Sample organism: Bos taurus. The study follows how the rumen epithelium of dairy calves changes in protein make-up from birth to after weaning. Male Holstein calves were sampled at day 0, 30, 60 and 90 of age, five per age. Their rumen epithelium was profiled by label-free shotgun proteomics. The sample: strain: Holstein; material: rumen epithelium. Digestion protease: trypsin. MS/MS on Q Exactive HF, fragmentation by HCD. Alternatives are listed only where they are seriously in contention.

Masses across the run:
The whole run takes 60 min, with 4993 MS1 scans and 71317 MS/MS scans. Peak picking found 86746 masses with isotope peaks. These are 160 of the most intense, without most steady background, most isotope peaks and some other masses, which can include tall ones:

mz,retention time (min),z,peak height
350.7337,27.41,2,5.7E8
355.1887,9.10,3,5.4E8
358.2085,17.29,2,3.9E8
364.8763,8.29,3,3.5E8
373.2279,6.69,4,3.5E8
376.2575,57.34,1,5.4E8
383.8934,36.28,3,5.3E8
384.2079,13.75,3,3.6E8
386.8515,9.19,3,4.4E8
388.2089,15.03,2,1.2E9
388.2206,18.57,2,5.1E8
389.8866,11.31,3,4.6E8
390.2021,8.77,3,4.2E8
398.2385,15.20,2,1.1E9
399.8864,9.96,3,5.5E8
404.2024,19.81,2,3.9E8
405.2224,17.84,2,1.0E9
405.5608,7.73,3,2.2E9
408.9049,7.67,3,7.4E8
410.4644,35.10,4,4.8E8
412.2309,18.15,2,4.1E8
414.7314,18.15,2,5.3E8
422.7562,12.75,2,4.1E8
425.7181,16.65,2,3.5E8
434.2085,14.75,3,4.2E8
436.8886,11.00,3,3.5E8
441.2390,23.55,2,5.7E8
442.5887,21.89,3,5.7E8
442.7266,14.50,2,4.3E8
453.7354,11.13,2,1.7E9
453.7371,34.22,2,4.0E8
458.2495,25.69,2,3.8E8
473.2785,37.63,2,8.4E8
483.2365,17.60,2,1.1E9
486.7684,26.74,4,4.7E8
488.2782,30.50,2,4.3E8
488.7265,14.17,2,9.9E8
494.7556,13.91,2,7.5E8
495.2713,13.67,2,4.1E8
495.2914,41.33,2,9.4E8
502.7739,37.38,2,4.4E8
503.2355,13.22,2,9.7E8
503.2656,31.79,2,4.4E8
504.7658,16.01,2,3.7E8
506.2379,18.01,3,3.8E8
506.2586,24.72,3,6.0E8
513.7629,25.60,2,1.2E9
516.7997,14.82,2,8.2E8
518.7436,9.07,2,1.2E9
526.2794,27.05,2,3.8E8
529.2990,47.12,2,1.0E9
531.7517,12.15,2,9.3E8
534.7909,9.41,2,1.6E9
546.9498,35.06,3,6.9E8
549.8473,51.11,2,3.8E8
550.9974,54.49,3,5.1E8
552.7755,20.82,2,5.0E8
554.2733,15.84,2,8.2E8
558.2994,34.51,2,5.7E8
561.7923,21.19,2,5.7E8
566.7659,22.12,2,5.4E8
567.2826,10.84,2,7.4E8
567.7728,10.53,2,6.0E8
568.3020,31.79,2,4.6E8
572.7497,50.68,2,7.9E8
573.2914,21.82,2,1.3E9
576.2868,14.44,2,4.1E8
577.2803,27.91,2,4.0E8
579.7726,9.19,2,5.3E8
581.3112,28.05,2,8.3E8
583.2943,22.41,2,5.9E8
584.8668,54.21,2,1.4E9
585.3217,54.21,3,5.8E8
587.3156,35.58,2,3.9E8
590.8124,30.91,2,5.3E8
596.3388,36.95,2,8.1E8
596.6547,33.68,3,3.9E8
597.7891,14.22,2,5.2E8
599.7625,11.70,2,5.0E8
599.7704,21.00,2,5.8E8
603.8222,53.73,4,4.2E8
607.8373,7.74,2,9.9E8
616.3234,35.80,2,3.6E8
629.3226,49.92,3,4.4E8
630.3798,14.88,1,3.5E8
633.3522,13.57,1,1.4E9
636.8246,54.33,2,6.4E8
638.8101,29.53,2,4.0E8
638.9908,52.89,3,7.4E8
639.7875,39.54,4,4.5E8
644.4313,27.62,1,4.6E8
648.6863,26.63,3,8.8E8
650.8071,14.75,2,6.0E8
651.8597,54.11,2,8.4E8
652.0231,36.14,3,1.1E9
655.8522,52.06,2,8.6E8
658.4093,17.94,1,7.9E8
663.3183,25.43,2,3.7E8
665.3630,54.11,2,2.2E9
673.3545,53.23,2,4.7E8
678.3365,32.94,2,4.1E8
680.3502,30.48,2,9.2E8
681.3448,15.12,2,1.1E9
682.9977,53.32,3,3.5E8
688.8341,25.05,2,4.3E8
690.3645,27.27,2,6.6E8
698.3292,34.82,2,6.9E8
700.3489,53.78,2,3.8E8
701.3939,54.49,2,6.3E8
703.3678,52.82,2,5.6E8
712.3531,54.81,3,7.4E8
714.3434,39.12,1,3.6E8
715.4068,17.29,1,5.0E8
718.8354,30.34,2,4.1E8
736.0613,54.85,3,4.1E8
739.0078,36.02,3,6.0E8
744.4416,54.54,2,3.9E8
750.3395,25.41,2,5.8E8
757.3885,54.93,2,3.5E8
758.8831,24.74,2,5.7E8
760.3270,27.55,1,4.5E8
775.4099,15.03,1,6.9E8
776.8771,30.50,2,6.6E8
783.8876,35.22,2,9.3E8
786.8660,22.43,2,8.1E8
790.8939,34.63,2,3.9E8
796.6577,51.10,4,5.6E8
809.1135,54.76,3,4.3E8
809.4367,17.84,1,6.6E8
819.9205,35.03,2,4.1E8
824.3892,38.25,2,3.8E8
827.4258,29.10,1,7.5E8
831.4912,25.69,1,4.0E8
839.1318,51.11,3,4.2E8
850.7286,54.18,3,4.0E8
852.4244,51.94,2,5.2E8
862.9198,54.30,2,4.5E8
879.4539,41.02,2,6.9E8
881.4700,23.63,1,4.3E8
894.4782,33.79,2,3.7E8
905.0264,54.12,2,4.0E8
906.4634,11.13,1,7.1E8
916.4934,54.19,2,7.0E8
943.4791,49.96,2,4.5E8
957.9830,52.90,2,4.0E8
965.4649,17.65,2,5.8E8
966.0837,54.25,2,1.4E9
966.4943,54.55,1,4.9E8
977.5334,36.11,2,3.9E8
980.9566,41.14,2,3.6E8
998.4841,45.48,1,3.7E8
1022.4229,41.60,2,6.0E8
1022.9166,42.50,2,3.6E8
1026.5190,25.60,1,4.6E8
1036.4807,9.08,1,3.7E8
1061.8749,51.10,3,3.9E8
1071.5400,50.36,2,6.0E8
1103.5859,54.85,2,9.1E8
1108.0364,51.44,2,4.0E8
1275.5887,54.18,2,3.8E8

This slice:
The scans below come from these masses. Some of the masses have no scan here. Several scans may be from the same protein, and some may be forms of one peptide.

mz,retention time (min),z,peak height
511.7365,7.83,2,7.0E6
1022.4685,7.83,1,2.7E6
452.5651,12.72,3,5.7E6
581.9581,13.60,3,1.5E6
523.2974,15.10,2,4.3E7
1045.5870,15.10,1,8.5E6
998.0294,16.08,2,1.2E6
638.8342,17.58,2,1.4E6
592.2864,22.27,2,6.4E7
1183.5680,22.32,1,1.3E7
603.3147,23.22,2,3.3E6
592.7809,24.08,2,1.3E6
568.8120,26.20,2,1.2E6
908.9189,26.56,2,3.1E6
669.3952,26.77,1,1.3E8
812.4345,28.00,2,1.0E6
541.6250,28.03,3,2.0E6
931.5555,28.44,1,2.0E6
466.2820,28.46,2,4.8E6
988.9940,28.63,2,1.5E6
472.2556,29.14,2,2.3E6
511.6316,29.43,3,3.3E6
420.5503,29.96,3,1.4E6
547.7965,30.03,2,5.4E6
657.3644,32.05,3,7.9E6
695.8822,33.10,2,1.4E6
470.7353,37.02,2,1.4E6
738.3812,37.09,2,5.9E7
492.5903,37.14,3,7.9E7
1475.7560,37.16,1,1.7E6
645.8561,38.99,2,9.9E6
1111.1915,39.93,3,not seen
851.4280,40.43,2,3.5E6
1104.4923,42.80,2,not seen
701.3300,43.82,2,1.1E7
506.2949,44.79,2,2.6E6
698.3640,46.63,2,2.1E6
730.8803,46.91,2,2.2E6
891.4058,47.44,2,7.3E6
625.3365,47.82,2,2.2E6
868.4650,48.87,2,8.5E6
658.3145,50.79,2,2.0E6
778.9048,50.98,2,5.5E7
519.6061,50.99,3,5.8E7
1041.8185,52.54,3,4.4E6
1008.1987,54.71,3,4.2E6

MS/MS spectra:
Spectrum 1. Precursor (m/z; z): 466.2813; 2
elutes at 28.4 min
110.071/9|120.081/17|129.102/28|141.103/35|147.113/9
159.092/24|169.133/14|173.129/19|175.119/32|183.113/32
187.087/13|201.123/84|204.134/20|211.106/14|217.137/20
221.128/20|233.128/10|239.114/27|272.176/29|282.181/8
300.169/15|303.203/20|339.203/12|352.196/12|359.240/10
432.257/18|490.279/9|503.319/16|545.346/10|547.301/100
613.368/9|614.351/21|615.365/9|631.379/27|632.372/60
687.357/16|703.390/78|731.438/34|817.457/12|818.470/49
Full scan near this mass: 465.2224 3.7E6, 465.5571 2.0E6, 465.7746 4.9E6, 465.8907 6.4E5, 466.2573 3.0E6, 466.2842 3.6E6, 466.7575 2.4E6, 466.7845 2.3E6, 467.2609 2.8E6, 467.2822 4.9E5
First choice: ISVSIVGTR
Probability correct: 0.99
Source protein: Polyunsaturated fatty acid lipoxygenase ALOX15 (ALOX15B, F1MXW0)
Fragment ions: 175.119 is y1 +R; 432.257 is y4 +VGT; 545.346 is y5 +I; 632.372 is y6 +S; 731.438 is y7 +V; 818.470 is y8 +S; 201.123 is b2 +IS; 183.113 is b2-H2O; 282.181 is b3-H2O; 173.129 is a2
Probably mixed in: EVGVGMALR, charge 2, m/z 466.26; its peaks: 359.240 is y3; 490.279 is y4; 547.301 is y5; 703.390 is y7

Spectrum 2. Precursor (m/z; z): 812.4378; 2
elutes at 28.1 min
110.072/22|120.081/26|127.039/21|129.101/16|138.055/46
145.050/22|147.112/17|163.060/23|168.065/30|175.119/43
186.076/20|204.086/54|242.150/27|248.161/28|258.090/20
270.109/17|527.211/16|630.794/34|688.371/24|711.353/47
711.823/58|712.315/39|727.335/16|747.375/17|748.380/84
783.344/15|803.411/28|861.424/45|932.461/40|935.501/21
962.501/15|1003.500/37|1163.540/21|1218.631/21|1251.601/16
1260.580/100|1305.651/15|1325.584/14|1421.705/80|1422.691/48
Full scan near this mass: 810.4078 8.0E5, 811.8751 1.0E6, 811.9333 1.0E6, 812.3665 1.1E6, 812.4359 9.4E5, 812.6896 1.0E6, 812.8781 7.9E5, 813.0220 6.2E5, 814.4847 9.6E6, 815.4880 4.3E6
First choice: IQIPRPDDASNQIR at M+1
Probability correct: 0.80
Close rivals: another sequence or form - 0.20
Source protein: Vigilin (HDLBP, A0A3Q1NND0), if the peptide is right
Fragment ions: 175.119 is y1 +R; 688.371 is y6; 803.411 is y7 +D; 242.150 is b2 +IQ; 935.501 is b8; 1251.601 is y11-NH3

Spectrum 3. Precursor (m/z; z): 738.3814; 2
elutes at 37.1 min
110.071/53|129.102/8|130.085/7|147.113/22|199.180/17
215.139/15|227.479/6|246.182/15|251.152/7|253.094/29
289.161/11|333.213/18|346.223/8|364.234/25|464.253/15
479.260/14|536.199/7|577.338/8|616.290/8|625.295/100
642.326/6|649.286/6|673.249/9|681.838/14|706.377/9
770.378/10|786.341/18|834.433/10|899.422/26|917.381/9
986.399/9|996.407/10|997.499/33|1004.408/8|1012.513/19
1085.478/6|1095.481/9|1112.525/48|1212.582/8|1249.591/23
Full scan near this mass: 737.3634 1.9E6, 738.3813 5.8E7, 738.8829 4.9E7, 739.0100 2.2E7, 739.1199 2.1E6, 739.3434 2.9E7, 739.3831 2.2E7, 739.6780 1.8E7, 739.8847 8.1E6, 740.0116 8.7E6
First choice: LLHDYQELMSVK
Probability correct: 0.99
Source protein: Keratin, type II cytoskeletal 78 (KRT78, A6QNX5) (or a close relative)
Fragment ions: 147.113 is y1 +K; 246.182 is y2 +V; 333.213 is y3 +S; 464.253 is y4 +M; 577.338 is y5 +L; 706.377 is y6 +E; 834.433 is y7 +Q; 997.499 is y8 +Y; 1112.525 is y9 +D; 1249.591 is y10 +H; 625.295 is y10^2; 681.838 is y11^2 +L; 364.234 is b3 +LLH; 479.260 is b4 +D; 642.326 is b5 +Y; 770.378 is b6 +Q; 899.422 is b7 +E; 1012.513 is b8 +L; 129.102 is y1-H2O; 130.085 is y1-NH3; 616.290 is y10-H2O^2; 346.223 is b3-H2O; 1212.582 is b10-H2O; 199.180 is a2; 253.094 is internal-HD; 536.199 is internal-DYQE; 110.071 is imm. H

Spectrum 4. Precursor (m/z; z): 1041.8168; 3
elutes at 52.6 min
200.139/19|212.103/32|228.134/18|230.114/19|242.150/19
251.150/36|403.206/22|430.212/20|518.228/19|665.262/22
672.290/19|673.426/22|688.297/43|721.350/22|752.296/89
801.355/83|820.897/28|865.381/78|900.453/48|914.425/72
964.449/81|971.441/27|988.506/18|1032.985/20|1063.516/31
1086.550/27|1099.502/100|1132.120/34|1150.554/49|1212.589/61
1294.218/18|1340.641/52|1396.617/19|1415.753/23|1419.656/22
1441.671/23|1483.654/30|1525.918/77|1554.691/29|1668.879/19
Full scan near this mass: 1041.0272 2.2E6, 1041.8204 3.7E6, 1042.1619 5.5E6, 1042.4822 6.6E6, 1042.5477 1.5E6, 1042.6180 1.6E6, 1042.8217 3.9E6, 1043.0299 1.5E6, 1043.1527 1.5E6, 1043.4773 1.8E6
First choice: HLYEEELGQLQTQASDMSVVLSM[+15.9949]DNNR
Probability correct: 0.99
Source protein: Keratin, type II cytoskeletal 78 (KRT78, A6QNX5) (or a close relative)
Fragment ions: 403.206 is y3 +NNR; 518.228 is y4 +D; 665.262 is y5 +M[+15.9949]; 752.296 is y6 +S; 865.381 is y7 +L; 964.449 is y8 +V; 1063.516 is y9 +V; 1150.554 is y10 +S; 1396.617 is y12 +DM; 1483.654 is y13 +S; 1554.691 is y14 +A; 251.150 is b2 +HL; 672.290 is b5 +YEE; 914.425 is b7 +EL; 971.441 is b8 +G; 1099.502 is b9 +Q; 1212.589 is b10 +L; 1340.641 is b11 +Q; 1441.671 is b12 +T; 721.350 is b12^2; 820.897 is b14^2 +QA; 688.297 is y6-CH4SO; 900.453 is y8-CH4SO; 1086.550 is y10-CH4SO; 1419.656 is y13-CH4SO; 212.103 is internal-QT-H2O; 230.114 is internal-QT; 242.150 is internal-QL

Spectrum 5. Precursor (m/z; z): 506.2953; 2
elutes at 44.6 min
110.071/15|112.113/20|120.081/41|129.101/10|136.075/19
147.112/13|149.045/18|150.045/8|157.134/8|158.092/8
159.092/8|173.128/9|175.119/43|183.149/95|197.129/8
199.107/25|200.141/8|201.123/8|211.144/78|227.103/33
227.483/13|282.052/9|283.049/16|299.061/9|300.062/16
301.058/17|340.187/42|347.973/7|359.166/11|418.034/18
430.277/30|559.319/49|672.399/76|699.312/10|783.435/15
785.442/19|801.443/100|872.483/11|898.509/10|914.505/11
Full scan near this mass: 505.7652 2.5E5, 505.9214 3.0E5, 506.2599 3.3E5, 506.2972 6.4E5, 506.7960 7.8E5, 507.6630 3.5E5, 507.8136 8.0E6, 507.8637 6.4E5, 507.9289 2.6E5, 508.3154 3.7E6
First choice: [+26.0157]-LAELEAALR
Probability correct: 0.85
Close rivals: another sequence or form - 0.15
Source protein: Keratin, type II cytoskeletal 78 (KRT78, A6QNX5) (or a close relative)
Fragment ions: 175.119 is y1 +R; 430.277 is y4 +AAL; 559.319 is y5 +E; 672.399 is y6 +L; 801.443 is y7 +E; 872.483 is y8 +A; 211.144 is b2 +[+26.0157]-LA; 340.187 is b3 +E; 158.092 is y1-NH3; 783.435 is y7-H2O; 112.113 is a1; 183.149 is a2

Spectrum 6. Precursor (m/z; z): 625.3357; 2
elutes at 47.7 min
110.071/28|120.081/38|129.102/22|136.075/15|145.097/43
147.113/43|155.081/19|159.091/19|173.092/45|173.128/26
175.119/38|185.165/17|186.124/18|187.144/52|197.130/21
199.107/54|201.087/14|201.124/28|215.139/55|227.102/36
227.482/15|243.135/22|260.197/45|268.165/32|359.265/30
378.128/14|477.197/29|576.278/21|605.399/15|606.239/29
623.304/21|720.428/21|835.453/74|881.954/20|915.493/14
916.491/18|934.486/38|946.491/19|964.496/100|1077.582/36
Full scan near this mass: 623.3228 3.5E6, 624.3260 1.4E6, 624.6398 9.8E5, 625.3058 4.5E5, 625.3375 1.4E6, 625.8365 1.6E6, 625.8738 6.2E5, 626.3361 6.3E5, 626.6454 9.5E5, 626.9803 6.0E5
First choice: ATLEN[+0.9840]DFVVLK
Probability correct: 0.99
Source protein: Keratin, type II cytoskeletal 78 (KRT78, A6QNX5) (or a close relative)
Fragment ions: 147.113 is y1 +K; 260.197 is y2 +L; 359.265 is y3 +V; 605.399 is y5 +FV; 720.428 is y6 +D; 835.453 is y7 +N[+0.9840]; 964.496 is y8 +E; 1077.582 is y9 +L; 173.092 is b2 +AT; 129.102 is y1-H2O; 946.491 is y8-H2O; 155.081 is b2-H2O; 268.165 is b3-H2O; 145.097 is a2; 187.144 is internal-TL-CO; 197.130 is internal-TL-H2O; 215.139 is internal-TL; 243.135 is internal-LE; 378.128 is internal-N[+0.9840]DF; 477.197 is internal-N[+0.9840]DFV; 120.081 is imm. F

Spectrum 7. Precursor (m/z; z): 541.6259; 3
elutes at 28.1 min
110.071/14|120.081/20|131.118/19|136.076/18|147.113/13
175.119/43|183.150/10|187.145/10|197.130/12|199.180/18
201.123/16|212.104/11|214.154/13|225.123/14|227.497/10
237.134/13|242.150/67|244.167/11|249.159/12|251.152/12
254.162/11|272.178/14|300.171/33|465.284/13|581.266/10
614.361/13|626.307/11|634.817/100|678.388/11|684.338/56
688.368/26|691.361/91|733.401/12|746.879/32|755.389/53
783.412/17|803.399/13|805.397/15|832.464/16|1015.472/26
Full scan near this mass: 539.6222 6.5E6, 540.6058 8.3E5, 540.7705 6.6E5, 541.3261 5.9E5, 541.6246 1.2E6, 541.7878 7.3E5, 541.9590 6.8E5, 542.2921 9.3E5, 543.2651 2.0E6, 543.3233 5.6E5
First choice: IQIPRPDDASNQIR
Probability correct: 0.99
Source protein: Vigilin (HDLBP, A0A3Q1NND0)
Fragment ions: 175.119 is y1 +R; 688.368 is y6; 803.399 is y7 +D; 1015.472 is y9 +PD; 634.817 is y11^2 +PR; 691.361 is y12^2 +I; 755.389 is y13^2 +Q; 242.150 is b2 +IQ; 300.171 is y5-H2O^2; 626.307 is y11-NH3^2; 746.879 is y13-NH3^2; 225.123 is b2-NH3; 214.154 is a2; 254.162 is internal-PR; 581.266 is internal-PRPDD

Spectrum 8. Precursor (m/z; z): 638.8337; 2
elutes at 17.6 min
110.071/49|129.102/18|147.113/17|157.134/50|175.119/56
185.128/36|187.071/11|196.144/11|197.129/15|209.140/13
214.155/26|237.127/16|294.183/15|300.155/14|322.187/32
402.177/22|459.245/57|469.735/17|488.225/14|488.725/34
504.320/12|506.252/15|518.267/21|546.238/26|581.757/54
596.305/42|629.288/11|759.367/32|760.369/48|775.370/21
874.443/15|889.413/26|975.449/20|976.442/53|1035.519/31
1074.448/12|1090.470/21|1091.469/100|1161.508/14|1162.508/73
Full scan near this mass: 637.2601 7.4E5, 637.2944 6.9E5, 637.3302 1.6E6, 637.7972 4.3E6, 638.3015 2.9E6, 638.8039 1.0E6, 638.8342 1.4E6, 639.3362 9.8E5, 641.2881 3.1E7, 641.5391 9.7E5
First choice: QLPHC[+57.0215]HPLFK
Probability correct: 0.99
Source protein: Polyunsaturated fatty acid lipoxygenase ALOX15 (ALOX15B, F1MXW0)
Fragment ions: 147.113 is y1 +K; 294.183 is y2 +F; 504.320 is y4 +PL; 469.735 is y7^2 +HC[+57.0215]H; 1035.519 is y8 +P; 518.267 is y8^2; 129.102 is y1-H2O; 214.155 is a2; 110.071 is imm. H

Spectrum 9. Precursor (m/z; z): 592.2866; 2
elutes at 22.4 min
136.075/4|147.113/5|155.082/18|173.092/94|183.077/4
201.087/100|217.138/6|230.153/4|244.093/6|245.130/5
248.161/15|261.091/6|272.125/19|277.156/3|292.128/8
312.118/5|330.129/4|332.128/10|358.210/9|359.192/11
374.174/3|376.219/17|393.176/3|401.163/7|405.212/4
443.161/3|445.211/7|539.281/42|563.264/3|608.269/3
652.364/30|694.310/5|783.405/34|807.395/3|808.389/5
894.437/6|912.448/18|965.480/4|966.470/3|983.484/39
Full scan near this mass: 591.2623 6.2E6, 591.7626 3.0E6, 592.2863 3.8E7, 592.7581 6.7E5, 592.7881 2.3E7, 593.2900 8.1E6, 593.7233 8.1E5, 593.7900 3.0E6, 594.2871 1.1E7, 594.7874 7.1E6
First choice: AEAEMLYQTK
Probability correct: 0.99
Source protein: Keratin, type II cytoskeletal 78 (KRT78, A6QNX5) (or a close relative)
Fragment ions: 147.113 is y1 +K; 248.161 is y2 +T; 376.219 is y3 +Q; 539.281 is y4 +Y; 652.364 is y5 +L; 783.405 is y6 +M; 912.448 is y7 +E; 983.484 is y8 +A; 201.087 is b2 +AE; 272.125 is b3 +A; 401.163 is b4 +E; 230.153 is y2-H2O; 358.210 is y3-H2O; 359.192 is y3-NH3; 894.437 is y7-H2O; 965.480 is y8-H2O; 183.077 is b2-H2O; 173.092 is a2; 217.138 is internal-ML-CO; 245.130 is internal-ML; 261.091 is internal-EM; 277.156 is internal-LY; 292.128 is internal-YQ; 312.118 is internal-EAE-H2O; 330.129 is internal-EAE; 332.128 is internal-AEM; 374.174 is internal-EML; 393.176 is internal-YQT; 405.212 is internal-LYQ; 445.211 is internal-AEML; 136.075 is imm. Y
Probably mixed in: GDAMIMEETGK, charge 2, m/z 591.26; its peaks: 244.093 is b3; 563.264 is y5; 694.310 is y6; 807.395 is y7

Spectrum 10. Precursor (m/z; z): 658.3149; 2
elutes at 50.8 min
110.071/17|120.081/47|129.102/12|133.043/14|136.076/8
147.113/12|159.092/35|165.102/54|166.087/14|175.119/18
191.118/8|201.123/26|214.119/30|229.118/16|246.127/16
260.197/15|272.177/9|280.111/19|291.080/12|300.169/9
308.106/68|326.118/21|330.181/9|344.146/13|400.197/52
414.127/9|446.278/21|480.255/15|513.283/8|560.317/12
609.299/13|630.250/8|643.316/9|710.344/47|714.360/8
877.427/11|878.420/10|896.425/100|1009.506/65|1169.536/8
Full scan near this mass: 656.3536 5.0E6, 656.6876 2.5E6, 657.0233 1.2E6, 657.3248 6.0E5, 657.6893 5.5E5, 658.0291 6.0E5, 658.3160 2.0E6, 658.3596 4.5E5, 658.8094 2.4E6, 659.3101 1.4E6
First choice: VEDLKEYIC[+57.0215]F
Probability correct: 0.90
Source protein: Keratin, type II cytoskeletal 78 (KRT78, A6QNX5) (or a close relative)
Fragment ions: 166.087 is y1 +F; 326.118 is y2 +C[+57.0215]; 229.118 is b2 +VE; 344.146 is b3 +D; 714.360 is b6 +LKE; 877.427 is b7 +Y; 308.106 is y2-H2O; 201.123 is a2; 120.081 is imm. F; 133.043 is imm. C(cam); 136.076 is imm. Y

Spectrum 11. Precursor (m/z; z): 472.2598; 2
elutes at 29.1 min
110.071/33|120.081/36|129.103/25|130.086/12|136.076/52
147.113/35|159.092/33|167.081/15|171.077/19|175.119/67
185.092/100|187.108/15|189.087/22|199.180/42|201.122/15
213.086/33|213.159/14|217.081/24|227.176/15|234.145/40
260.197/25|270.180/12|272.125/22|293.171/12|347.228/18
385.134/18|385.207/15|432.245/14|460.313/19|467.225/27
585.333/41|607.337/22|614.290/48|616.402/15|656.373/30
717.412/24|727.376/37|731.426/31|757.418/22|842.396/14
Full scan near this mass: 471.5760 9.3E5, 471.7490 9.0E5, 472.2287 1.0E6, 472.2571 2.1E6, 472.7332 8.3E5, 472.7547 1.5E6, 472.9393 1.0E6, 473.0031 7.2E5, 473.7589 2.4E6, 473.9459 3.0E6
First choice: [+26.0157]-DADGVLLSK
Probability correct: 0.85
Close rivals: another sequence or form - 0.15
Source protein: Keratin, type II cytoskeletal 78 (KRT78, A6QNX5) (or a close relative)
Fragment ions: 147.113 is y1 +K; 234.145 is y2 +S; 347.228 is y3 +L; 460.313 is y4 +L; 616.402 is y6 +GV; 731.426 is y7 +D; 213.086 is b2 +[+26.0157]-DA; 385.134 is b4 +DG; 129.103 is y1-H2O; 130.086 is y1-NH3; 185.092 is a2; 270.180 is internal-GVL; 272.125 is internal-DGV; 385.207 is internal-DGVL

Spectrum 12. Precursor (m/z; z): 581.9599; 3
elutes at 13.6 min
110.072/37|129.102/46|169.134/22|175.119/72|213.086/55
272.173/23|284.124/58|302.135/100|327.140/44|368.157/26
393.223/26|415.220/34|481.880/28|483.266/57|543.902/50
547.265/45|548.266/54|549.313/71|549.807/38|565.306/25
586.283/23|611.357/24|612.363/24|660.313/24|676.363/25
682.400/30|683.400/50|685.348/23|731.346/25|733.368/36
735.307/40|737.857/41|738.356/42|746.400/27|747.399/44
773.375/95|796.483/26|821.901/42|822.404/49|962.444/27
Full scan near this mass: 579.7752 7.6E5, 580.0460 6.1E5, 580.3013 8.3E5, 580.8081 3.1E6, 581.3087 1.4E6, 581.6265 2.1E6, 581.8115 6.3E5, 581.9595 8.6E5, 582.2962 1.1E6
First choice: VPAGTRPLSQPC[+57.0215]TSDR at M+2
Probability correct: 0.90
Source protein: von Willebrand factor A domain-containing protein 8 (VWA8, F1MIM5)
Fragment ions: 175.119 is y1 +R; 735.307 is y6; 368.157 is y6^2; 737.857 is y13^2; 773.375 is y14^2 +A; 821.901 is y15^2 +P; 548.266 is y15^3; 565.306 is b6-NH3; 169.134 is a2; 483.266 is internal-PAGTR; 738.356 is y13^2 iso1; 822.404 is y15^2 iso1

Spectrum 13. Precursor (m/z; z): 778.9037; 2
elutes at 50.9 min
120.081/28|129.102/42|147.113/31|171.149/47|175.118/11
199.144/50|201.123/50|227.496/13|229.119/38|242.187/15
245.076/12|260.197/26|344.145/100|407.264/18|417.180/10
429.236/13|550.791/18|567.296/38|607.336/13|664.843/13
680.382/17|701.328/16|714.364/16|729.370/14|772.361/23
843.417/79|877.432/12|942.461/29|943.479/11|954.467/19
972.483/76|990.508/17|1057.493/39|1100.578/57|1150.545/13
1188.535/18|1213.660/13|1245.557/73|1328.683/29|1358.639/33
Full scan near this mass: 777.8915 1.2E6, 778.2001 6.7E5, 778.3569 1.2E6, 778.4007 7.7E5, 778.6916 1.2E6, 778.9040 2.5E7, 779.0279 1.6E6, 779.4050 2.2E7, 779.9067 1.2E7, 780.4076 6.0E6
Compared with scan 10, the neutral mass is about 241.18 Da heavier. Shared peaks include that scan's b2, b3, b6 and b7. Moved by the same mass: scan 10's y1 to 407.264 (y3 here), y2 to 567.296 (y4 here).
First choice: VEDLKEYIC[+57.0215]FLK
Probability correct: 0.99
Source protein: Keratin, type II cytoskeletal 78 (KRT78, A6QNX5) (or a close relative)
Fragment ions: 147.113 is y1 +K; 260.197 is y2 +L; 407.264 is y3 +F; 567.296 is y4 +C[+57.0215]; 680.382 is y5 +I; 972.483 is y7 +EY; 1100.578 is y8 +K; 550.791 is y8^2; 1213.660 is y9 +L; 607.336 is y9^2; 1328.683 is y10 +D; 664.843 is y10^2; 729.370 is y11^2 +E; 229.119 is b2 +VE; 344.145 is b3 +D; 714.364 is b6 +LKE; 877.432 is b7 +Y; 990.508 is b8 +I; 1150.545 is b9 +C[+57.0215]; 129.102 is y1-H2O; 242.187 is y2-H2O; 954.467 is y7-H2O; 201.123 is a2; 245.076 is internal-ED; 120.081 is imm. F
Probably mixed in: VVIGMDVAASEFYR, charge 2, m/z 778.89; its peaks: 175.118 is y1; 199.144 is b2; 701.328 is y5; 772.361 is y6; 942.461 is y8; 1057.493 is y9; 1188.535 is y10; 1245.557 is y11; 1358.639 is y12

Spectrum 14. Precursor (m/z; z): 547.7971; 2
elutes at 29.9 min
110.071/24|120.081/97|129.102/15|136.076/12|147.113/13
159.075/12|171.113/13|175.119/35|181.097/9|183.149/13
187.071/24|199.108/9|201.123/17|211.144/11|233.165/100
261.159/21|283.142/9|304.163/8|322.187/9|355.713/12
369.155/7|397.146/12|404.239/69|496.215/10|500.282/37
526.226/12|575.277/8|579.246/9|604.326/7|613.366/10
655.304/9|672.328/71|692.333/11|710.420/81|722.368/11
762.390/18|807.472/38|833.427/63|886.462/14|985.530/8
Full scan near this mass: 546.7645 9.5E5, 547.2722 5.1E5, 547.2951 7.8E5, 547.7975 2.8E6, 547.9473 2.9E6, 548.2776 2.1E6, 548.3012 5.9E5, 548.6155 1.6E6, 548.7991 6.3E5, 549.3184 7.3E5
First choice: GETPPLPLDR
Probability correct: 0.99
Source protein: Polyunsaturated fatty acid lipoxygenase ALOX15 (ALOX15B, F1MXW0)
Fragment ions: 175.119 is y1 +R; 500.282 is y4 +PLD; 613.366 is y5 +L; 710.420 is y6 +P; 355.713 is y6^2; 807.472 is y7 +P; 404.239 is y7^2; 187.071 is b2 +GE; 159.075 is a2

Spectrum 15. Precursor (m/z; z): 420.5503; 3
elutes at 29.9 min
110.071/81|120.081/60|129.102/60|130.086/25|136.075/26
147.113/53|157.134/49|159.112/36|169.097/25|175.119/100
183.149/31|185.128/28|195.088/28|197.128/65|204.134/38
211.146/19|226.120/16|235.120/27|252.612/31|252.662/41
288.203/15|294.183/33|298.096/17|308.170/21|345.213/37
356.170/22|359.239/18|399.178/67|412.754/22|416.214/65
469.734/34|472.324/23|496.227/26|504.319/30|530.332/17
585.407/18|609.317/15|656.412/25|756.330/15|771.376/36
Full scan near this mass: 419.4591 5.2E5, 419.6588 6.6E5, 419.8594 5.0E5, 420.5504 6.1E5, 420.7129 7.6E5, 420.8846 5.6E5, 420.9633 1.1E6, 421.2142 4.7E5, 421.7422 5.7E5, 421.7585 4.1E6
Relative to scan 8, this peptide measures about 17.02 Da lighter. The peaks in common include scan 8's y1, y2, y4 and y7^2.
First choice: [-17.0265]-QLPHC[+57.0215]HPLFK
Probability correct: 0.99
Source protein: Polyunsaturated fatty acid lipoxygenase ALOX15 (ALOX15B, F1MXW0)
Fragment ions: 147.113 is y1 +K; 294.183 is y2 +F; 204.134 is y3^2 +L; 504.319 is y4 +P; 252.662 is y4^2; 469.734 is y7^2 +HC[+57.0215]H; 756.330 is b6; 129.102 is y1-H2O; 130.086 is y1-NH3; 197.128 is a2; 110.071 is imm. H; 120.081 is imm. F

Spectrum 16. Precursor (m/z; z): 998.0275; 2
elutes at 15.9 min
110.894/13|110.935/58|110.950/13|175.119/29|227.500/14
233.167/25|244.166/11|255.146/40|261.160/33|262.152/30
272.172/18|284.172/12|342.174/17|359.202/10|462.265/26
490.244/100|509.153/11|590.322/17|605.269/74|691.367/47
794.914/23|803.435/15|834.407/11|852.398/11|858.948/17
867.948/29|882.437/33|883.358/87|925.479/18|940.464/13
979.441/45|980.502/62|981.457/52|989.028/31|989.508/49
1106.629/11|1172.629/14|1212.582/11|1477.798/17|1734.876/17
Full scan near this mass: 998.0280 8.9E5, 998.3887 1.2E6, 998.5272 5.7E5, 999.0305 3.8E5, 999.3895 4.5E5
First choice: unassigned

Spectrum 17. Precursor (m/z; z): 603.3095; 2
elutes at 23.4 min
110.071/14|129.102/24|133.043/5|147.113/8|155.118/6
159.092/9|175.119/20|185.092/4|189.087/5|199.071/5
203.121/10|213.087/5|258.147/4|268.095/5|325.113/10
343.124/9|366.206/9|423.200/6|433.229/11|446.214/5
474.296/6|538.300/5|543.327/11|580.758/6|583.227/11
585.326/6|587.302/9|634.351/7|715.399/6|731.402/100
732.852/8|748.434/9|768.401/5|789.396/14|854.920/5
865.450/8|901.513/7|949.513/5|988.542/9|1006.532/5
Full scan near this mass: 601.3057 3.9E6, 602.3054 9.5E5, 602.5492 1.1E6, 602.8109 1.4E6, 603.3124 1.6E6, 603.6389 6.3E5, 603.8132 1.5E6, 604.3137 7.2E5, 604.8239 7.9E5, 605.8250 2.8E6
First choice: ESSGLPSTLGTR at M+1
Probability correct: 0.99
Source protein: Polyunsaturated fatty acid lipoxygenase ALOX15 (ALOX15B, F1MXW0)
Fragment ions: 175.119 is y1 +R; 634.351 is y6; 731.402 is y7 +P; 366.206 is y7^2; 901.513 is y9 +GL; 988.542 is y10 +S; 199.071 is b2-H2O; 343.124 is b4-H2O; 189.087 is a2; 185.092 is internal-PS; 258.147 is internal-SGL

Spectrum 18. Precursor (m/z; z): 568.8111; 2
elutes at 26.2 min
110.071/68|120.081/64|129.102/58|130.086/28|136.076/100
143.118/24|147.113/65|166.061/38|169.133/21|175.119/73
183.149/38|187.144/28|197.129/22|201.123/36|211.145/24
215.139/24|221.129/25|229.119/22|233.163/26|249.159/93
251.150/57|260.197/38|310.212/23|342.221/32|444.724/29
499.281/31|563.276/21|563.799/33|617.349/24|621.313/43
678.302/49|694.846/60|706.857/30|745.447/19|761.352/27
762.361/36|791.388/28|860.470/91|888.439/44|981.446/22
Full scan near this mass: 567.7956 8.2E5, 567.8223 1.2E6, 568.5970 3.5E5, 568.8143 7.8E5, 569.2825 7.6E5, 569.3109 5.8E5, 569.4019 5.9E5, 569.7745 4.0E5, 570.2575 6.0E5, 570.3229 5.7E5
First choice: YIDKVEELK
Probability correct: 0.99
Source protein: Acyl-CoA-binding protein (DBI, P07107)
Fragment ions: 147.113 is y1 +K; 260.197 is y2 +L; 617.349 is y5 +VEE; 745.447 is y6 +K; 860.470 is y7 +D; 129.102 is y1-H2O; 130.086 is y1-NH3; 249.159 is a2; 136.076 is imm. Y

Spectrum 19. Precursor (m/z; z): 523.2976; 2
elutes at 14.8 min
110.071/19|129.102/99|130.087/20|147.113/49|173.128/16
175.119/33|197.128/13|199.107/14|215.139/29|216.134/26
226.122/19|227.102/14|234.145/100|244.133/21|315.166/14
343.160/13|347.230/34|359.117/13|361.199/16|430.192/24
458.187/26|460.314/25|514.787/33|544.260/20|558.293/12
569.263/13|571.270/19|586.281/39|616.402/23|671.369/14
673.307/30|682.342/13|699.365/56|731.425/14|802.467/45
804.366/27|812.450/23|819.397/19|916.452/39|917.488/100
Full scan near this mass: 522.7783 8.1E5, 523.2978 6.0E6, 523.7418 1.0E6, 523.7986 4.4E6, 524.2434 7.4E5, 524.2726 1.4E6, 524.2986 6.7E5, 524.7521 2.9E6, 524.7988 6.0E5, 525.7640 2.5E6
Compared with scan 11, this peptide measures about 102.08 Da heavier. Shared peaks include that scan's y1, y2, y3, y4, y6 and y7. Shifted by that mass: scan 11's b2 to 315.166 (b3 here).
First choice: KDADGVLLSK
Probability correct: 0.99
Source protein: Keratin, type II cytoskeletal 78 (KRT78, A6QNX5) (or a close relative)
Fragment ions: 147.113 is y1 +K; 234.145 is y2 +S; 347.230 is y3 +L; 460.314 is y4 +L; 616.402 is y6 +GV; 731.425 is y7 +D; 802.467 is y8 +A; 917.488 is y9 +D; 244.133 is b2 +KD; 315.166 is b3 +A; 430.192 is b4 +D; 586.281 is b6 +GV; 699.365 is b7 +L; 812.450 is b8 +L; 129.102 is y1-H2O; 130.087 is y1-NH3; 226.122 is b2-H2O; 227.102 is b2-NH3; 569.263 is b6-NH3; 682.342 is b7-NH3; 216.134 is a2; 671.369 is a7; 514.787 is prec-NH3^2; 343.160 is internal-ADGV; 359.117 is internal-DADG

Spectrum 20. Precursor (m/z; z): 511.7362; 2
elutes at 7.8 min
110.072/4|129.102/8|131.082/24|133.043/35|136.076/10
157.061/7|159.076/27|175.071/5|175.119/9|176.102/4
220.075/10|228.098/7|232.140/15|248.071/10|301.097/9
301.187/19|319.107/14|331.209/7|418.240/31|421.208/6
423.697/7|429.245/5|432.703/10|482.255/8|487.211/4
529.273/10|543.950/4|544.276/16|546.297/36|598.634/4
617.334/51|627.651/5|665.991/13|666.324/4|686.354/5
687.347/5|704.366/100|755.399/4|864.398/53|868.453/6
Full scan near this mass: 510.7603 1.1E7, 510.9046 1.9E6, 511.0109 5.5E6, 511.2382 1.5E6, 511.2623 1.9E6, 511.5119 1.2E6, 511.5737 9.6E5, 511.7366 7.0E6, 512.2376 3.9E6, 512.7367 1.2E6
First choice: SAC[+57.0215]SAQSVGR
Probability correct: 0.99
Source protein: Keratin, type II cytoskeletal 78 (KRT78, A6QNX5) (or a close relative)
Fragment ions: 175.119 is y1 +R; 232.140 is y2 +G; 331.209 is y3 +V; 418.240 is y4 +S; 546.297 is y5 +Q; 617.334 is y6 +A; 704.366 is y7 +S; 864.398 is y8 +C[+57.0215]; 432.703 is y8^2; 159.076 is b2 +SA; 319.107 is b3 +C[+57.0215]; 529.273 is y5-NH3; 686.354 is y7-H2O; 687.347 is y7-NH3; 423.697 is y8-H2O^2; 301.097 is b3-H2O; 131.082 is a2; 220.075 is internal-C[+57.0215]S-CO; 248.071 is internal-C[+57.0215]S; 133.043 is imm. C(cam)

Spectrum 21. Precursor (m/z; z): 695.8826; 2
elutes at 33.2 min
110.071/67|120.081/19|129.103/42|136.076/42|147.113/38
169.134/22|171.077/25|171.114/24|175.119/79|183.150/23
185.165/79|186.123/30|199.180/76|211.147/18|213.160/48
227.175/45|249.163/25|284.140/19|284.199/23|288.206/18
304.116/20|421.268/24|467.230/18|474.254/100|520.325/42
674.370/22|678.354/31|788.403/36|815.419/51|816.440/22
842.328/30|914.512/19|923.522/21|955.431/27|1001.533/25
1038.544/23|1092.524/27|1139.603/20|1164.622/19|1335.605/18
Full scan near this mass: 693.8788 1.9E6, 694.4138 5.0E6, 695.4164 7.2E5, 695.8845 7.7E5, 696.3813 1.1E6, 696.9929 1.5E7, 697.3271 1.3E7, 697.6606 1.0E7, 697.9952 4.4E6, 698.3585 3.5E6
First choice: LLYSVGANVPTEK
Probability correct: 0.99
Source protein: von Willebrand factor A domain-containing protein 8 (VWA8, F1MIM5)
Fragment ions: 147.113 is y1 +K; 474.254 is y4 +PTE; 815.419 is y8; 914.512 is y9 +V; 1001.533 is y10 +S; 227.175 is b2 +LL; 129.103 is y1-H2O; 199.180 is a2; 136.076 is imm. Y

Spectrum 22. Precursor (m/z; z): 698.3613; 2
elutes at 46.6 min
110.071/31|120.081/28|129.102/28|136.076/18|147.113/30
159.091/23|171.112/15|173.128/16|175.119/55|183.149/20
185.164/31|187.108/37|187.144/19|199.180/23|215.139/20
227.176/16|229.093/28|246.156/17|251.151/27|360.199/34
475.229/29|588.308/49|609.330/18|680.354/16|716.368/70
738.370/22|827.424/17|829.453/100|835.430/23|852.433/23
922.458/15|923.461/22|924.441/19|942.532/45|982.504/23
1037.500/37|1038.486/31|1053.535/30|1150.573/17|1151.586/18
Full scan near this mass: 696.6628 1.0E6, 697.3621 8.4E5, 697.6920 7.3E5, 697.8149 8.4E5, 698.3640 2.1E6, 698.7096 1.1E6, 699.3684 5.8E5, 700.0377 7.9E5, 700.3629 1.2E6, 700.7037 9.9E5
First choice: VLNNQFASFIDK
Probability correct: 0.90
Source protein: Keratin, type II cytoskeletal 78 (KRT78, A6QNX5) (or a close relative)
Fragment ions: 147.113 is y1 +K; 609.330 is y5; 680.354 is y6 +A; 827.424 is y7 +F; 716.368 is b6; 129.102 is y1-H2O; 185.164 is a2; 120.081 is imm. F
Probably mixed in: IHTATVDNANLLLQIDNAR, charge 3, m/z 698.04; its peaks: 175.119 is y1; 246.156 is y2; 360.199 is y3; 588.308 is y5; 738.370 is b7; 829.453 is y7; 942.532 is y8; 1037.500 is b10; 1150.573 is b11

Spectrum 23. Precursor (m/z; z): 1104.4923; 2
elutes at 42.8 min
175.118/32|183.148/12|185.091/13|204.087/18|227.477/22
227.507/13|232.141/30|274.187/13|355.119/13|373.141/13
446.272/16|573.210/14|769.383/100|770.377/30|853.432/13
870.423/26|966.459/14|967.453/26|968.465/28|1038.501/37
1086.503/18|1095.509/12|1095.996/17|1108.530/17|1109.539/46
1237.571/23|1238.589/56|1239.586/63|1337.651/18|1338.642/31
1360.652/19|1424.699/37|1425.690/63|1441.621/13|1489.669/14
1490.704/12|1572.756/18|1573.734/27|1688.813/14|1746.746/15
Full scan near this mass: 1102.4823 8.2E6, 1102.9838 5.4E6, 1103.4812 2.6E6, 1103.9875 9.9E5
First choice: EFNAGAEEDFEVTPPEDVGR
Probability correct: 0.90
Source protein: Polyunsaturated fatty acid lipoxygenase ALOX15 (ALOX15B, F1MXW0)
Fragment ions: 175.118 is y1 +R; 232.141 is y2 +G; 769.383 is y7; 870.423 is y8 +T; 1360.652 is y12; 1489.669 is y13 +E; 1095.996 is prec-NH3^2

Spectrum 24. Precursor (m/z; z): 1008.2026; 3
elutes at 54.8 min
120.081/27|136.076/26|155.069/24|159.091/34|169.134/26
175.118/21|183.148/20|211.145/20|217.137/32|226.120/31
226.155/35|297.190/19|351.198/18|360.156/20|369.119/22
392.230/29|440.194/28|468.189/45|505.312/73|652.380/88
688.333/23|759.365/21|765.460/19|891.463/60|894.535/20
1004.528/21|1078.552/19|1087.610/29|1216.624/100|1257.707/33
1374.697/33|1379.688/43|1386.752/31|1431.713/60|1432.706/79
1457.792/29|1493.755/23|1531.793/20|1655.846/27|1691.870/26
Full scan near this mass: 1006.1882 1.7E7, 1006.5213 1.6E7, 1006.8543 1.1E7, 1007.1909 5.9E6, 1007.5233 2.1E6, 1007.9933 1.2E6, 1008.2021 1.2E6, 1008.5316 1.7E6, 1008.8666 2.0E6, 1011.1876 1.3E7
First choice: IMDATNILVSPLVYLYPDIPKEDAFGK
Probability correct: 0.90
Source protein: Signal transducer and activator of transcription 3 (STAT3, P61635)
Fragment ions: 351.198 is y3 +FGK; 891.463 is y8; 1004.528 is y9 +I; 1216.624 is y11 +PD; 1379.688 is y12 +Y; 1655.846 is y14 +YL; 360.156 is b3 +IMD; 759.365 is b7; 217.137 is a2; 688.333 is internal-PKEDAF; 120.081 is imm. F; 136.076 is imm. Y

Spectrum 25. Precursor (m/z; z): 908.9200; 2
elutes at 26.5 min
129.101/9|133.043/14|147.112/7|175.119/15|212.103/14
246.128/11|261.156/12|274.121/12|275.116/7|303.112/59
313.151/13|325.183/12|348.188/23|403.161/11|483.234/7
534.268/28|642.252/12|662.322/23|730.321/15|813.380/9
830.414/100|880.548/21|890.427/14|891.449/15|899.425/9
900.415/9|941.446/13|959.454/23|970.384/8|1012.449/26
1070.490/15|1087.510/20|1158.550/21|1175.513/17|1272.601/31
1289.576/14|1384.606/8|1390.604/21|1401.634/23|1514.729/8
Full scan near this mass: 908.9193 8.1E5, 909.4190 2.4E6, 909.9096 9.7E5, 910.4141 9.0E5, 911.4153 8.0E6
First choice: AAC[+57.0215]LENAQEPAGAWSNK
Probability correct: 0.99
Source protein: Vigilin (HDLBP, A0A3Q1NND0)
Fragment ions: 147.112 is y1 +K; 261.156 is y2 +N; 348.188 is y3 +S; 534.268 is y4 +W; 662.322 is y6 +GA; 830.414 is y8 +PA; 959.454 is y9 +E; 1087.510 is y10 +Q; 1158.550 is y11 +A; 1272.601 is y12 +N; 1401.634 is y13 +E; 1514.729 is y14 +L; 303.112 is b3 +AAC[+57.0215]; 730.321 is b7; 129.101 is y1-H2O; 813.380 is y8-NH3; 941.446 is y9-H2O; 1070.490 is y10-NH3; 1384.606 is y13-NH3; 642.252 is b6-NH3; 970.384 is b9-NH3; 275.116 is a3; 900.415 is prec-NH3^2; 246.128 is internal-C[+57.0215]L-CO; 274.121 is internal-C[+57.0215]L; 403.161 is internal-C[+57.0215]LE; 483.234 is internal-PAGAW; 133.043 is imm. C(cam)

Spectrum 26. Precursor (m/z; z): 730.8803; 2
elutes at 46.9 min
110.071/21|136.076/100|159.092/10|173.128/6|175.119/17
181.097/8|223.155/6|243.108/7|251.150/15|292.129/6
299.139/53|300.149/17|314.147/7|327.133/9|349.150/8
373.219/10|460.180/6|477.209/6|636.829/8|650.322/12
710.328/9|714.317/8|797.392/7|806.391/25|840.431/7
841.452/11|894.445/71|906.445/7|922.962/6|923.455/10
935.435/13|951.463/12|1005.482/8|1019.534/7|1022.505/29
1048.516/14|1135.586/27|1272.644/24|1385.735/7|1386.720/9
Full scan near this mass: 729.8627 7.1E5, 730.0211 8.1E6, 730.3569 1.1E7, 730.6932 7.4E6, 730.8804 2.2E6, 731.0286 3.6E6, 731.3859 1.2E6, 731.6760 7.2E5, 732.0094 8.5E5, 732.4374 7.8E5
First choice: ADLLLEPFSHYR
Probability correct: 0.90
Source protein: Myosin heavy chain 14 (MYH14, A0AAA9S4Q7)
Fragment ions: 175.119 is y1 +R; 806.391 is y6; 935.435 is y7 +E; 1048.516 is y8 +L; 110.071 is imm. H; 136.076 is imm. Y

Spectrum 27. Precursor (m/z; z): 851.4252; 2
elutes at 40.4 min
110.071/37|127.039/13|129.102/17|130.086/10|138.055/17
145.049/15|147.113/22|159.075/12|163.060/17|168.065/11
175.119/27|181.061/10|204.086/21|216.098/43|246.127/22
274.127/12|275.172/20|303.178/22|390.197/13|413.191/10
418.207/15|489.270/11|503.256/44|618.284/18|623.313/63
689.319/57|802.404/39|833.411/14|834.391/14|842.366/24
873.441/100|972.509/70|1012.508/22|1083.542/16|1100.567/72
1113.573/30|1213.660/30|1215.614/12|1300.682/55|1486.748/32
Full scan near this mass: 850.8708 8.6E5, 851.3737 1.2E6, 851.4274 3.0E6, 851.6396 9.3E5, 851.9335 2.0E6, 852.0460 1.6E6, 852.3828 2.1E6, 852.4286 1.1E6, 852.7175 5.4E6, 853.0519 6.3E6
First choice: SQN[+0.9840]ASLQVAIADAEQR
Probability correct: 0.95
Source protein: Keratin, type II cytoskeletal 78 (KRT78, A6QNX5) (or a close relative)
Fragment ions: 175.119 is y1 +R; 303.178 is y2 +Q; 503.256 is y4 +AE; 618.284 is y5 +D; 689.319 is y6 +A; 802.404 is y7 +I; 873.441 is y8 +A; 972.509 is y9 +V; 1100.567 is y10 +Q; 1213.660 is y11 +L; 1300.682 is y12 +S; 1486.748 is y14 +N[+0.9840]A; 216.098 is b2 +SQ; 1083.542 is y10-NH3; 159.075 is internal-AS

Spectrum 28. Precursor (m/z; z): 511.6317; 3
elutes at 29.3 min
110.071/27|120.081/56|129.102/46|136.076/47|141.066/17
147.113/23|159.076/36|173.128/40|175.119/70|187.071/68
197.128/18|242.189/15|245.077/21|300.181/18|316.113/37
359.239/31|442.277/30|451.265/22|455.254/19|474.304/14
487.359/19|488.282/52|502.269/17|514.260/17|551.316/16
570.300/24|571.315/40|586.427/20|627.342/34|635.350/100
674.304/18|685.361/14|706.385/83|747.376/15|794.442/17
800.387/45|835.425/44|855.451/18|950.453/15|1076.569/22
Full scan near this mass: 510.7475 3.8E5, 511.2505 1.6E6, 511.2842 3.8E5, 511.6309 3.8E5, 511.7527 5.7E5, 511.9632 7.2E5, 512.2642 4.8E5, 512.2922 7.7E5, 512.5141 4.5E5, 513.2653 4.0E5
First choice: RATLENDFVVLKK
Probability correct: 0.99
Source protein: Keratin, type II cytoskeletal 78 (KRT78, A6QNX5) (or a close relative)
Fragment ions: 147.113 is y1 +K; 487.359 is y4 +VLK; 586.427 is y5 +V; 442.277 is b4; 571.315 is b5 +E; 685.361 is b6 +N; 800.387 is b7 +D; 129.102 is y1-H2O; 120.081 is imm. F
Probably mixed in: ADEAFEALR, charge 2, m/z 511.25; its peaks: 175.119 is y1; 187.071 is b2; 316.113 is b3; 359.239 is y3; 488.282 is y4; 635.350 is y5; 706.385 is y6; 835.425 is y7; 950.453 is y8

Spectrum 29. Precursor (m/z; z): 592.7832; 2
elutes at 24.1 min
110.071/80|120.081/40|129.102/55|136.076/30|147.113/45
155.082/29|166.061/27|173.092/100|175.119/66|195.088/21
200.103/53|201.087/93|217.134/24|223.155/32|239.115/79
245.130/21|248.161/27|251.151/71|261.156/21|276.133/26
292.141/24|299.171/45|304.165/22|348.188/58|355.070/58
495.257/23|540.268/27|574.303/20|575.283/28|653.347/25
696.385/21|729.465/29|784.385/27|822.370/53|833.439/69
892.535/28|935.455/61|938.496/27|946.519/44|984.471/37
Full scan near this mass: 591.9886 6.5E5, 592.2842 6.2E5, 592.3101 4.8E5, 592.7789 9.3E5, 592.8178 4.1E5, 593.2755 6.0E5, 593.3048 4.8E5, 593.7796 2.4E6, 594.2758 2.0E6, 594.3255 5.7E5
Against scan 9, this peptide measures about 0.99 Da heavier. Recurring here: that scan's b2, y1 and y2. Shifted by that mass: scan 9's y4 to 540.268, y5 to 653.347, y6 to 784.385, y8 to 984.471.
First choice: AEAEMLYQ[+0.9840]TK
Probability correct: 0.95
Source protein: Keratin, type II cytoskeletal 78 (KRT78, A6QNX5) (or a close relative)
Fragment ions: 147.113 is y1 +K; 248.161 is y2 +T; 540.268 is y4 +YQ[+0.9840]; 653.347 is y5 +L; 784.385 is y6 +M; 984.471 is y8 +AE; 201.087 is b2 +AE; 129.102 is y1-H2O; 173.092 is a2; 136.076 is imm. Y

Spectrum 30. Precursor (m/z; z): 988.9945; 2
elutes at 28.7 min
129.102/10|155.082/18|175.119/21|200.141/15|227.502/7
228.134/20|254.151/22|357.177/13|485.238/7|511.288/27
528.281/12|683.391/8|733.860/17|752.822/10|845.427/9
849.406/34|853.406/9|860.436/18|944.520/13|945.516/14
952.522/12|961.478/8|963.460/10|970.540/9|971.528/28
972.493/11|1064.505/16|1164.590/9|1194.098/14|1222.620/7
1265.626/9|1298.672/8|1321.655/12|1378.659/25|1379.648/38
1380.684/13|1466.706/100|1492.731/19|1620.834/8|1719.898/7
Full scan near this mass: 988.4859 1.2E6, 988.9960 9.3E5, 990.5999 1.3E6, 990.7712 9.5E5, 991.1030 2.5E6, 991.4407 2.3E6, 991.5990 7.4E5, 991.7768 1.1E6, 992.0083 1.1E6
First choice: KEPGVPASASTVSYGELER
Probability correct: 0.60
Close rivals: NLEQLGGTVTNPGSSGTTSR at M+1 - 0.15; another sequence or form - 0.25
Source protein: Myosin heavy chain 14 (MYH14, A0AAA9S4Q7), if the peptide is right
Fragment ions, taking the likeliest candidate: 175.119 is y1 +R; 853.406 is y7; 1466.706 is y14; 733.860 is y14^2; 860.436 is y17^2 +PGV; 511.288 is b5; 528.281 is y4-H2O; 254.151 is internal-PGV

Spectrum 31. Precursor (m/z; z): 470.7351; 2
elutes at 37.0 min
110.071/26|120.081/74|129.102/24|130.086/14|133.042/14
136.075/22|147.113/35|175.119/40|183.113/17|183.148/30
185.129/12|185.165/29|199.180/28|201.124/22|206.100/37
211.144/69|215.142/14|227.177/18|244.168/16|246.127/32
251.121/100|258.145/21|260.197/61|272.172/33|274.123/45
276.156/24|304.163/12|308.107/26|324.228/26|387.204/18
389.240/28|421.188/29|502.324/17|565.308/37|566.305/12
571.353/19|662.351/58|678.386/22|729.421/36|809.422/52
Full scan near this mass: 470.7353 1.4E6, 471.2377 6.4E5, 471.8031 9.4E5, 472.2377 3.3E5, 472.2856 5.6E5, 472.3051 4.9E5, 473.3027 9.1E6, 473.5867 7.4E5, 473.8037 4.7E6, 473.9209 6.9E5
First choice: MFC[+57.0215]LIEK
Probability correct: 0.99
Source protein: Interferon-induced GTP-binding protein Mx1 (MX1, P79135)
Fragment ions: 147.113 is y1 +K; 276.156 is y2 +E; 389.240 is y3 +I; 502.324 is y4 +L; 662.351 is y5 +C[+57.0215]; 809.422 is y6 +F; 129.102 is y1-H2O; 130.086 is y1-NH3; 258.145 is y2-H2O; 251.121 is a2; 387.204 is internal-C[+57.0215]LI; 421.188 is internal-FC[+57.0215]L; 120.081 is imm. F; 133.042 is imm. C(cam)

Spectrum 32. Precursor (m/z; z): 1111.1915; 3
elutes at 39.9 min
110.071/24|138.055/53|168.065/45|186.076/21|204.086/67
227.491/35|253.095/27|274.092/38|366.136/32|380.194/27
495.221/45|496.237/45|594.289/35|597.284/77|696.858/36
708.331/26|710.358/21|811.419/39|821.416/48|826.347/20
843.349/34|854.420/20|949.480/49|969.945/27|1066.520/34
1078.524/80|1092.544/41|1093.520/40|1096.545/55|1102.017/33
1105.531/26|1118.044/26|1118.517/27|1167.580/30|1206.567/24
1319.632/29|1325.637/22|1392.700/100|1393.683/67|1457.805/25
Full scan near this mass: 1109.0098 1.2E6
First choice: LEHDVNIQFPDKDDGSQPQDQITITGYEK at M+1
Probability correct: 0.65
Close rivals: LEHDVNIQFPDKDDGSQPQ[+0.9840]DQITITGYEK - 0.15; LEHDVNIQFPDKDDGSQ[+0.9840]PQDQITITGYEK - 0.05; another sequence or form - 0.15
Source protein: Vigilin (HDLBP, A0A3Q1NND0)
Fragment ions, taking the likeliest candidate: 496.237 is y4; 597.284 is y5 +T; 811.419 is y7 +TI; 1167.580 is y10 +DQI; 1392.700 is y12 +PQ; 696.858 is y12^2; 380.194 is b3 +LEH; 495.221 is b4 +D; 594.289 is b5 +V; 708.331 is b6 +N; 821.416 is b7 +I; 949.480 is b8 +Q; 1096.545 is b9 +F; 969.945 is b17^2; 1078.524 is b9-H2O; 253.095 is internal-HD; 110.071 is imm. H

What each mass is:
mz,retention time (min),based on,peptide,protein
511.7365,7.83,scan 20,SAC[+57.0215]SAQSVGR,KRT78 (or a close relative)
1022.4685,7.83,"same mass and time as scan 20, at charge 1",SAC[+57.0215]SAQSVGR,KRT78 (or a close relative)
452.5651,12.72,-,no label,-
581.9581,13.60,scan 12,VPAGTRPLSQPC[+57.0215]TSDR at M+2,VWA8
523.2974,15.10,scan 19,KDADGVLLSK,KRT78 (or a close relative)
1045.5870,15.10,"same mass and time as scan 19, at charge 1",KDADGVLLSK,KRT78 (or a close relative)
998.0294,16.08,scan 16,no label,-
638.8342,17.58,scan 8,QLPHC[+57.0215]HPLFK,ALOX15B
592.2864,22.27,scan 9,AEAEMLYQTK,KRT78 (or a close relative)
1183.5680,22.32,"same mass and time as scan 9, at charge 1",AEAEMLYQTK,KRT78 (or a close relative)
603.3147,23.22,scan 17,ESSGLPSTLGTR at M+1,ALOX15B
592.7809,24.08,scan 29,AEAEMLYQ[+0.9840]TK,KRT78 (or a close relative)
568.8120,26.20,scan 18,YIDKVEELK,DBI
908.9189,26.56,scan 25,AAC[+57.0215]LENAQEPAGAWSNK,HDLBP
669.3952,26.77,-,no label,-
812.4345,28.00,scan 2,IQIPRPDDASNQIR at M+1 (uncertain),"HDLBP, if the peptide is right"
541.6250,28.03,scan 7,IQIPRPDDASNQIR,HDLBP
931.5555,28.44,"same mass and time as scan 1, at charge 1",ISVSIVGTR,ALOX15B
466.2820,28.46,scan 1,ISVSIVGTR,ALOX15B
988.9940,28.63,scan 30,KEPGVPASASTVSYGELER (uncertain),"MYH14, if the peptide is right"
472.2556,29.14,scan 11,[+26.0157]-DADGVLLSK,KRT78 (or a close relative)
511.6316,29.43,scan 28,RATLENDFVVLKK,KRT78 (or a close relative)
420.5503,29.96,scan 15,[-17.0265]-QLPHC[+57.0215]HPLFK,ALOX15B
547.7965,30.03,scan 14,GETPPLPLDR,ALOX15B
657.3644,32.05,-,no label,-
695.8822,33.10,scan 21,LLYSVGANVPTEK,VWA8
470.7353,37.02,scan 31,MFC[+57.0215]LIEK,MX1
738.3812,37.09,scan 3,LLHDYQELMSVK,KRT78 (or a close relative)
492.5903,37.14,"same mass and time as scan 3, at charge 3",LLHDYQELMSVK,KRT78 (or a close relative)
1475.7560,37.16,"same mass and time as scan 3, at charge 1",LLHDYQELMSVK,KRT78 (or a close relative)
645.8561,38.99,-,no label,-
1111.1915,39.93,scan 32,LEHDVNIQFPDKDDGSQPQDQITITGYEK at M+1 (modification uncertain),HDLBP
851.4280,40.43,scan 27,SQN[+0.9840]ASLQVAIADAEQR,KRT78 (or a close relative)
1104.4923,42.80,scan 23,EFNAGAEEDFEVTPPEDVGR,ALOX15B
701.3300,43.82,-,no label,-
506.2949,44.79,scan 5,[+26.0157]-LAELEAALR,KRT78 (or a close relative)
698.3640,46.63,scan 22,VLNNQFASFIDK,KRT78 (or a close relative)
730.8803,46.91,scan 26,ADLLLEPFSHYR,MYH14
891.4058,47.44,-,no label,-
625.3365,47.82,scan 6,ATLEN[+0.9840]DFVVLK,KRT78 (or a close relative)
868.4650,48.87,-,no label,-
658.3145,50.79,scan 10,VEDLKEYIC[+57.0215]F,KRT78 (or a close relative)
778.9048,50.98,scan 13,VEDLKEYIC[+57.0215]FLK,KRT78 (or a close relative)
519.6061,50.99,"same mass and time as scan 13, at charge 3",VEDLKEYIC[+57.0215]FLK,KRT78 (or a close relative)
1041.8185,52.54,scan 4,HLYEEELGQLQTQASDMSVVLSM[+15.9949]DNNR,KRT78 (or a close relative)
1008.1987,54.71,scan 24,IMDATNILVSPLVYLYPDIPKEDAFGK,STAT3

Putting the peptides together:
- Scans 1, 8, 14, 15, 17 and 23: 5 peptides of Polyunsaturated fatty acid lipoxygenase ALOX15 (ALOX15B, F1MXW0). These scans cover residues 22-40, 44-63, 392-401 and 525-536 of its 677 residues.
- Scans 3, 4, 5, 6, 9, 10, 11, 13, 19, 20, 22, 27, 28 and 29: 13 peptides of Keratin, type II cytoskeletal 78 (KRT78, A6QNX5). These scans cover residues 16-25, 111-122, 202-223, 230-268, 292-301, 342-357, 369-377 and 386-397 of its 528 residues. 1 of the peptides could also come from a close relative.
- Scans 7, 25 and 32: 3 peptides of Vigilin (HDLBP, A0A3Q1NND0). These scans cover residues 51-67, 184-197 and 1080-1108 of its 1268 residues. Scan 2 may belong here too.
- Scans 12 and 21: 2 peptides of von Willebrand factor A domain-containing protein 8 (VWA8, F1MIM5). These scans cover residues 245-257 and 373-388 of its 1873 residues.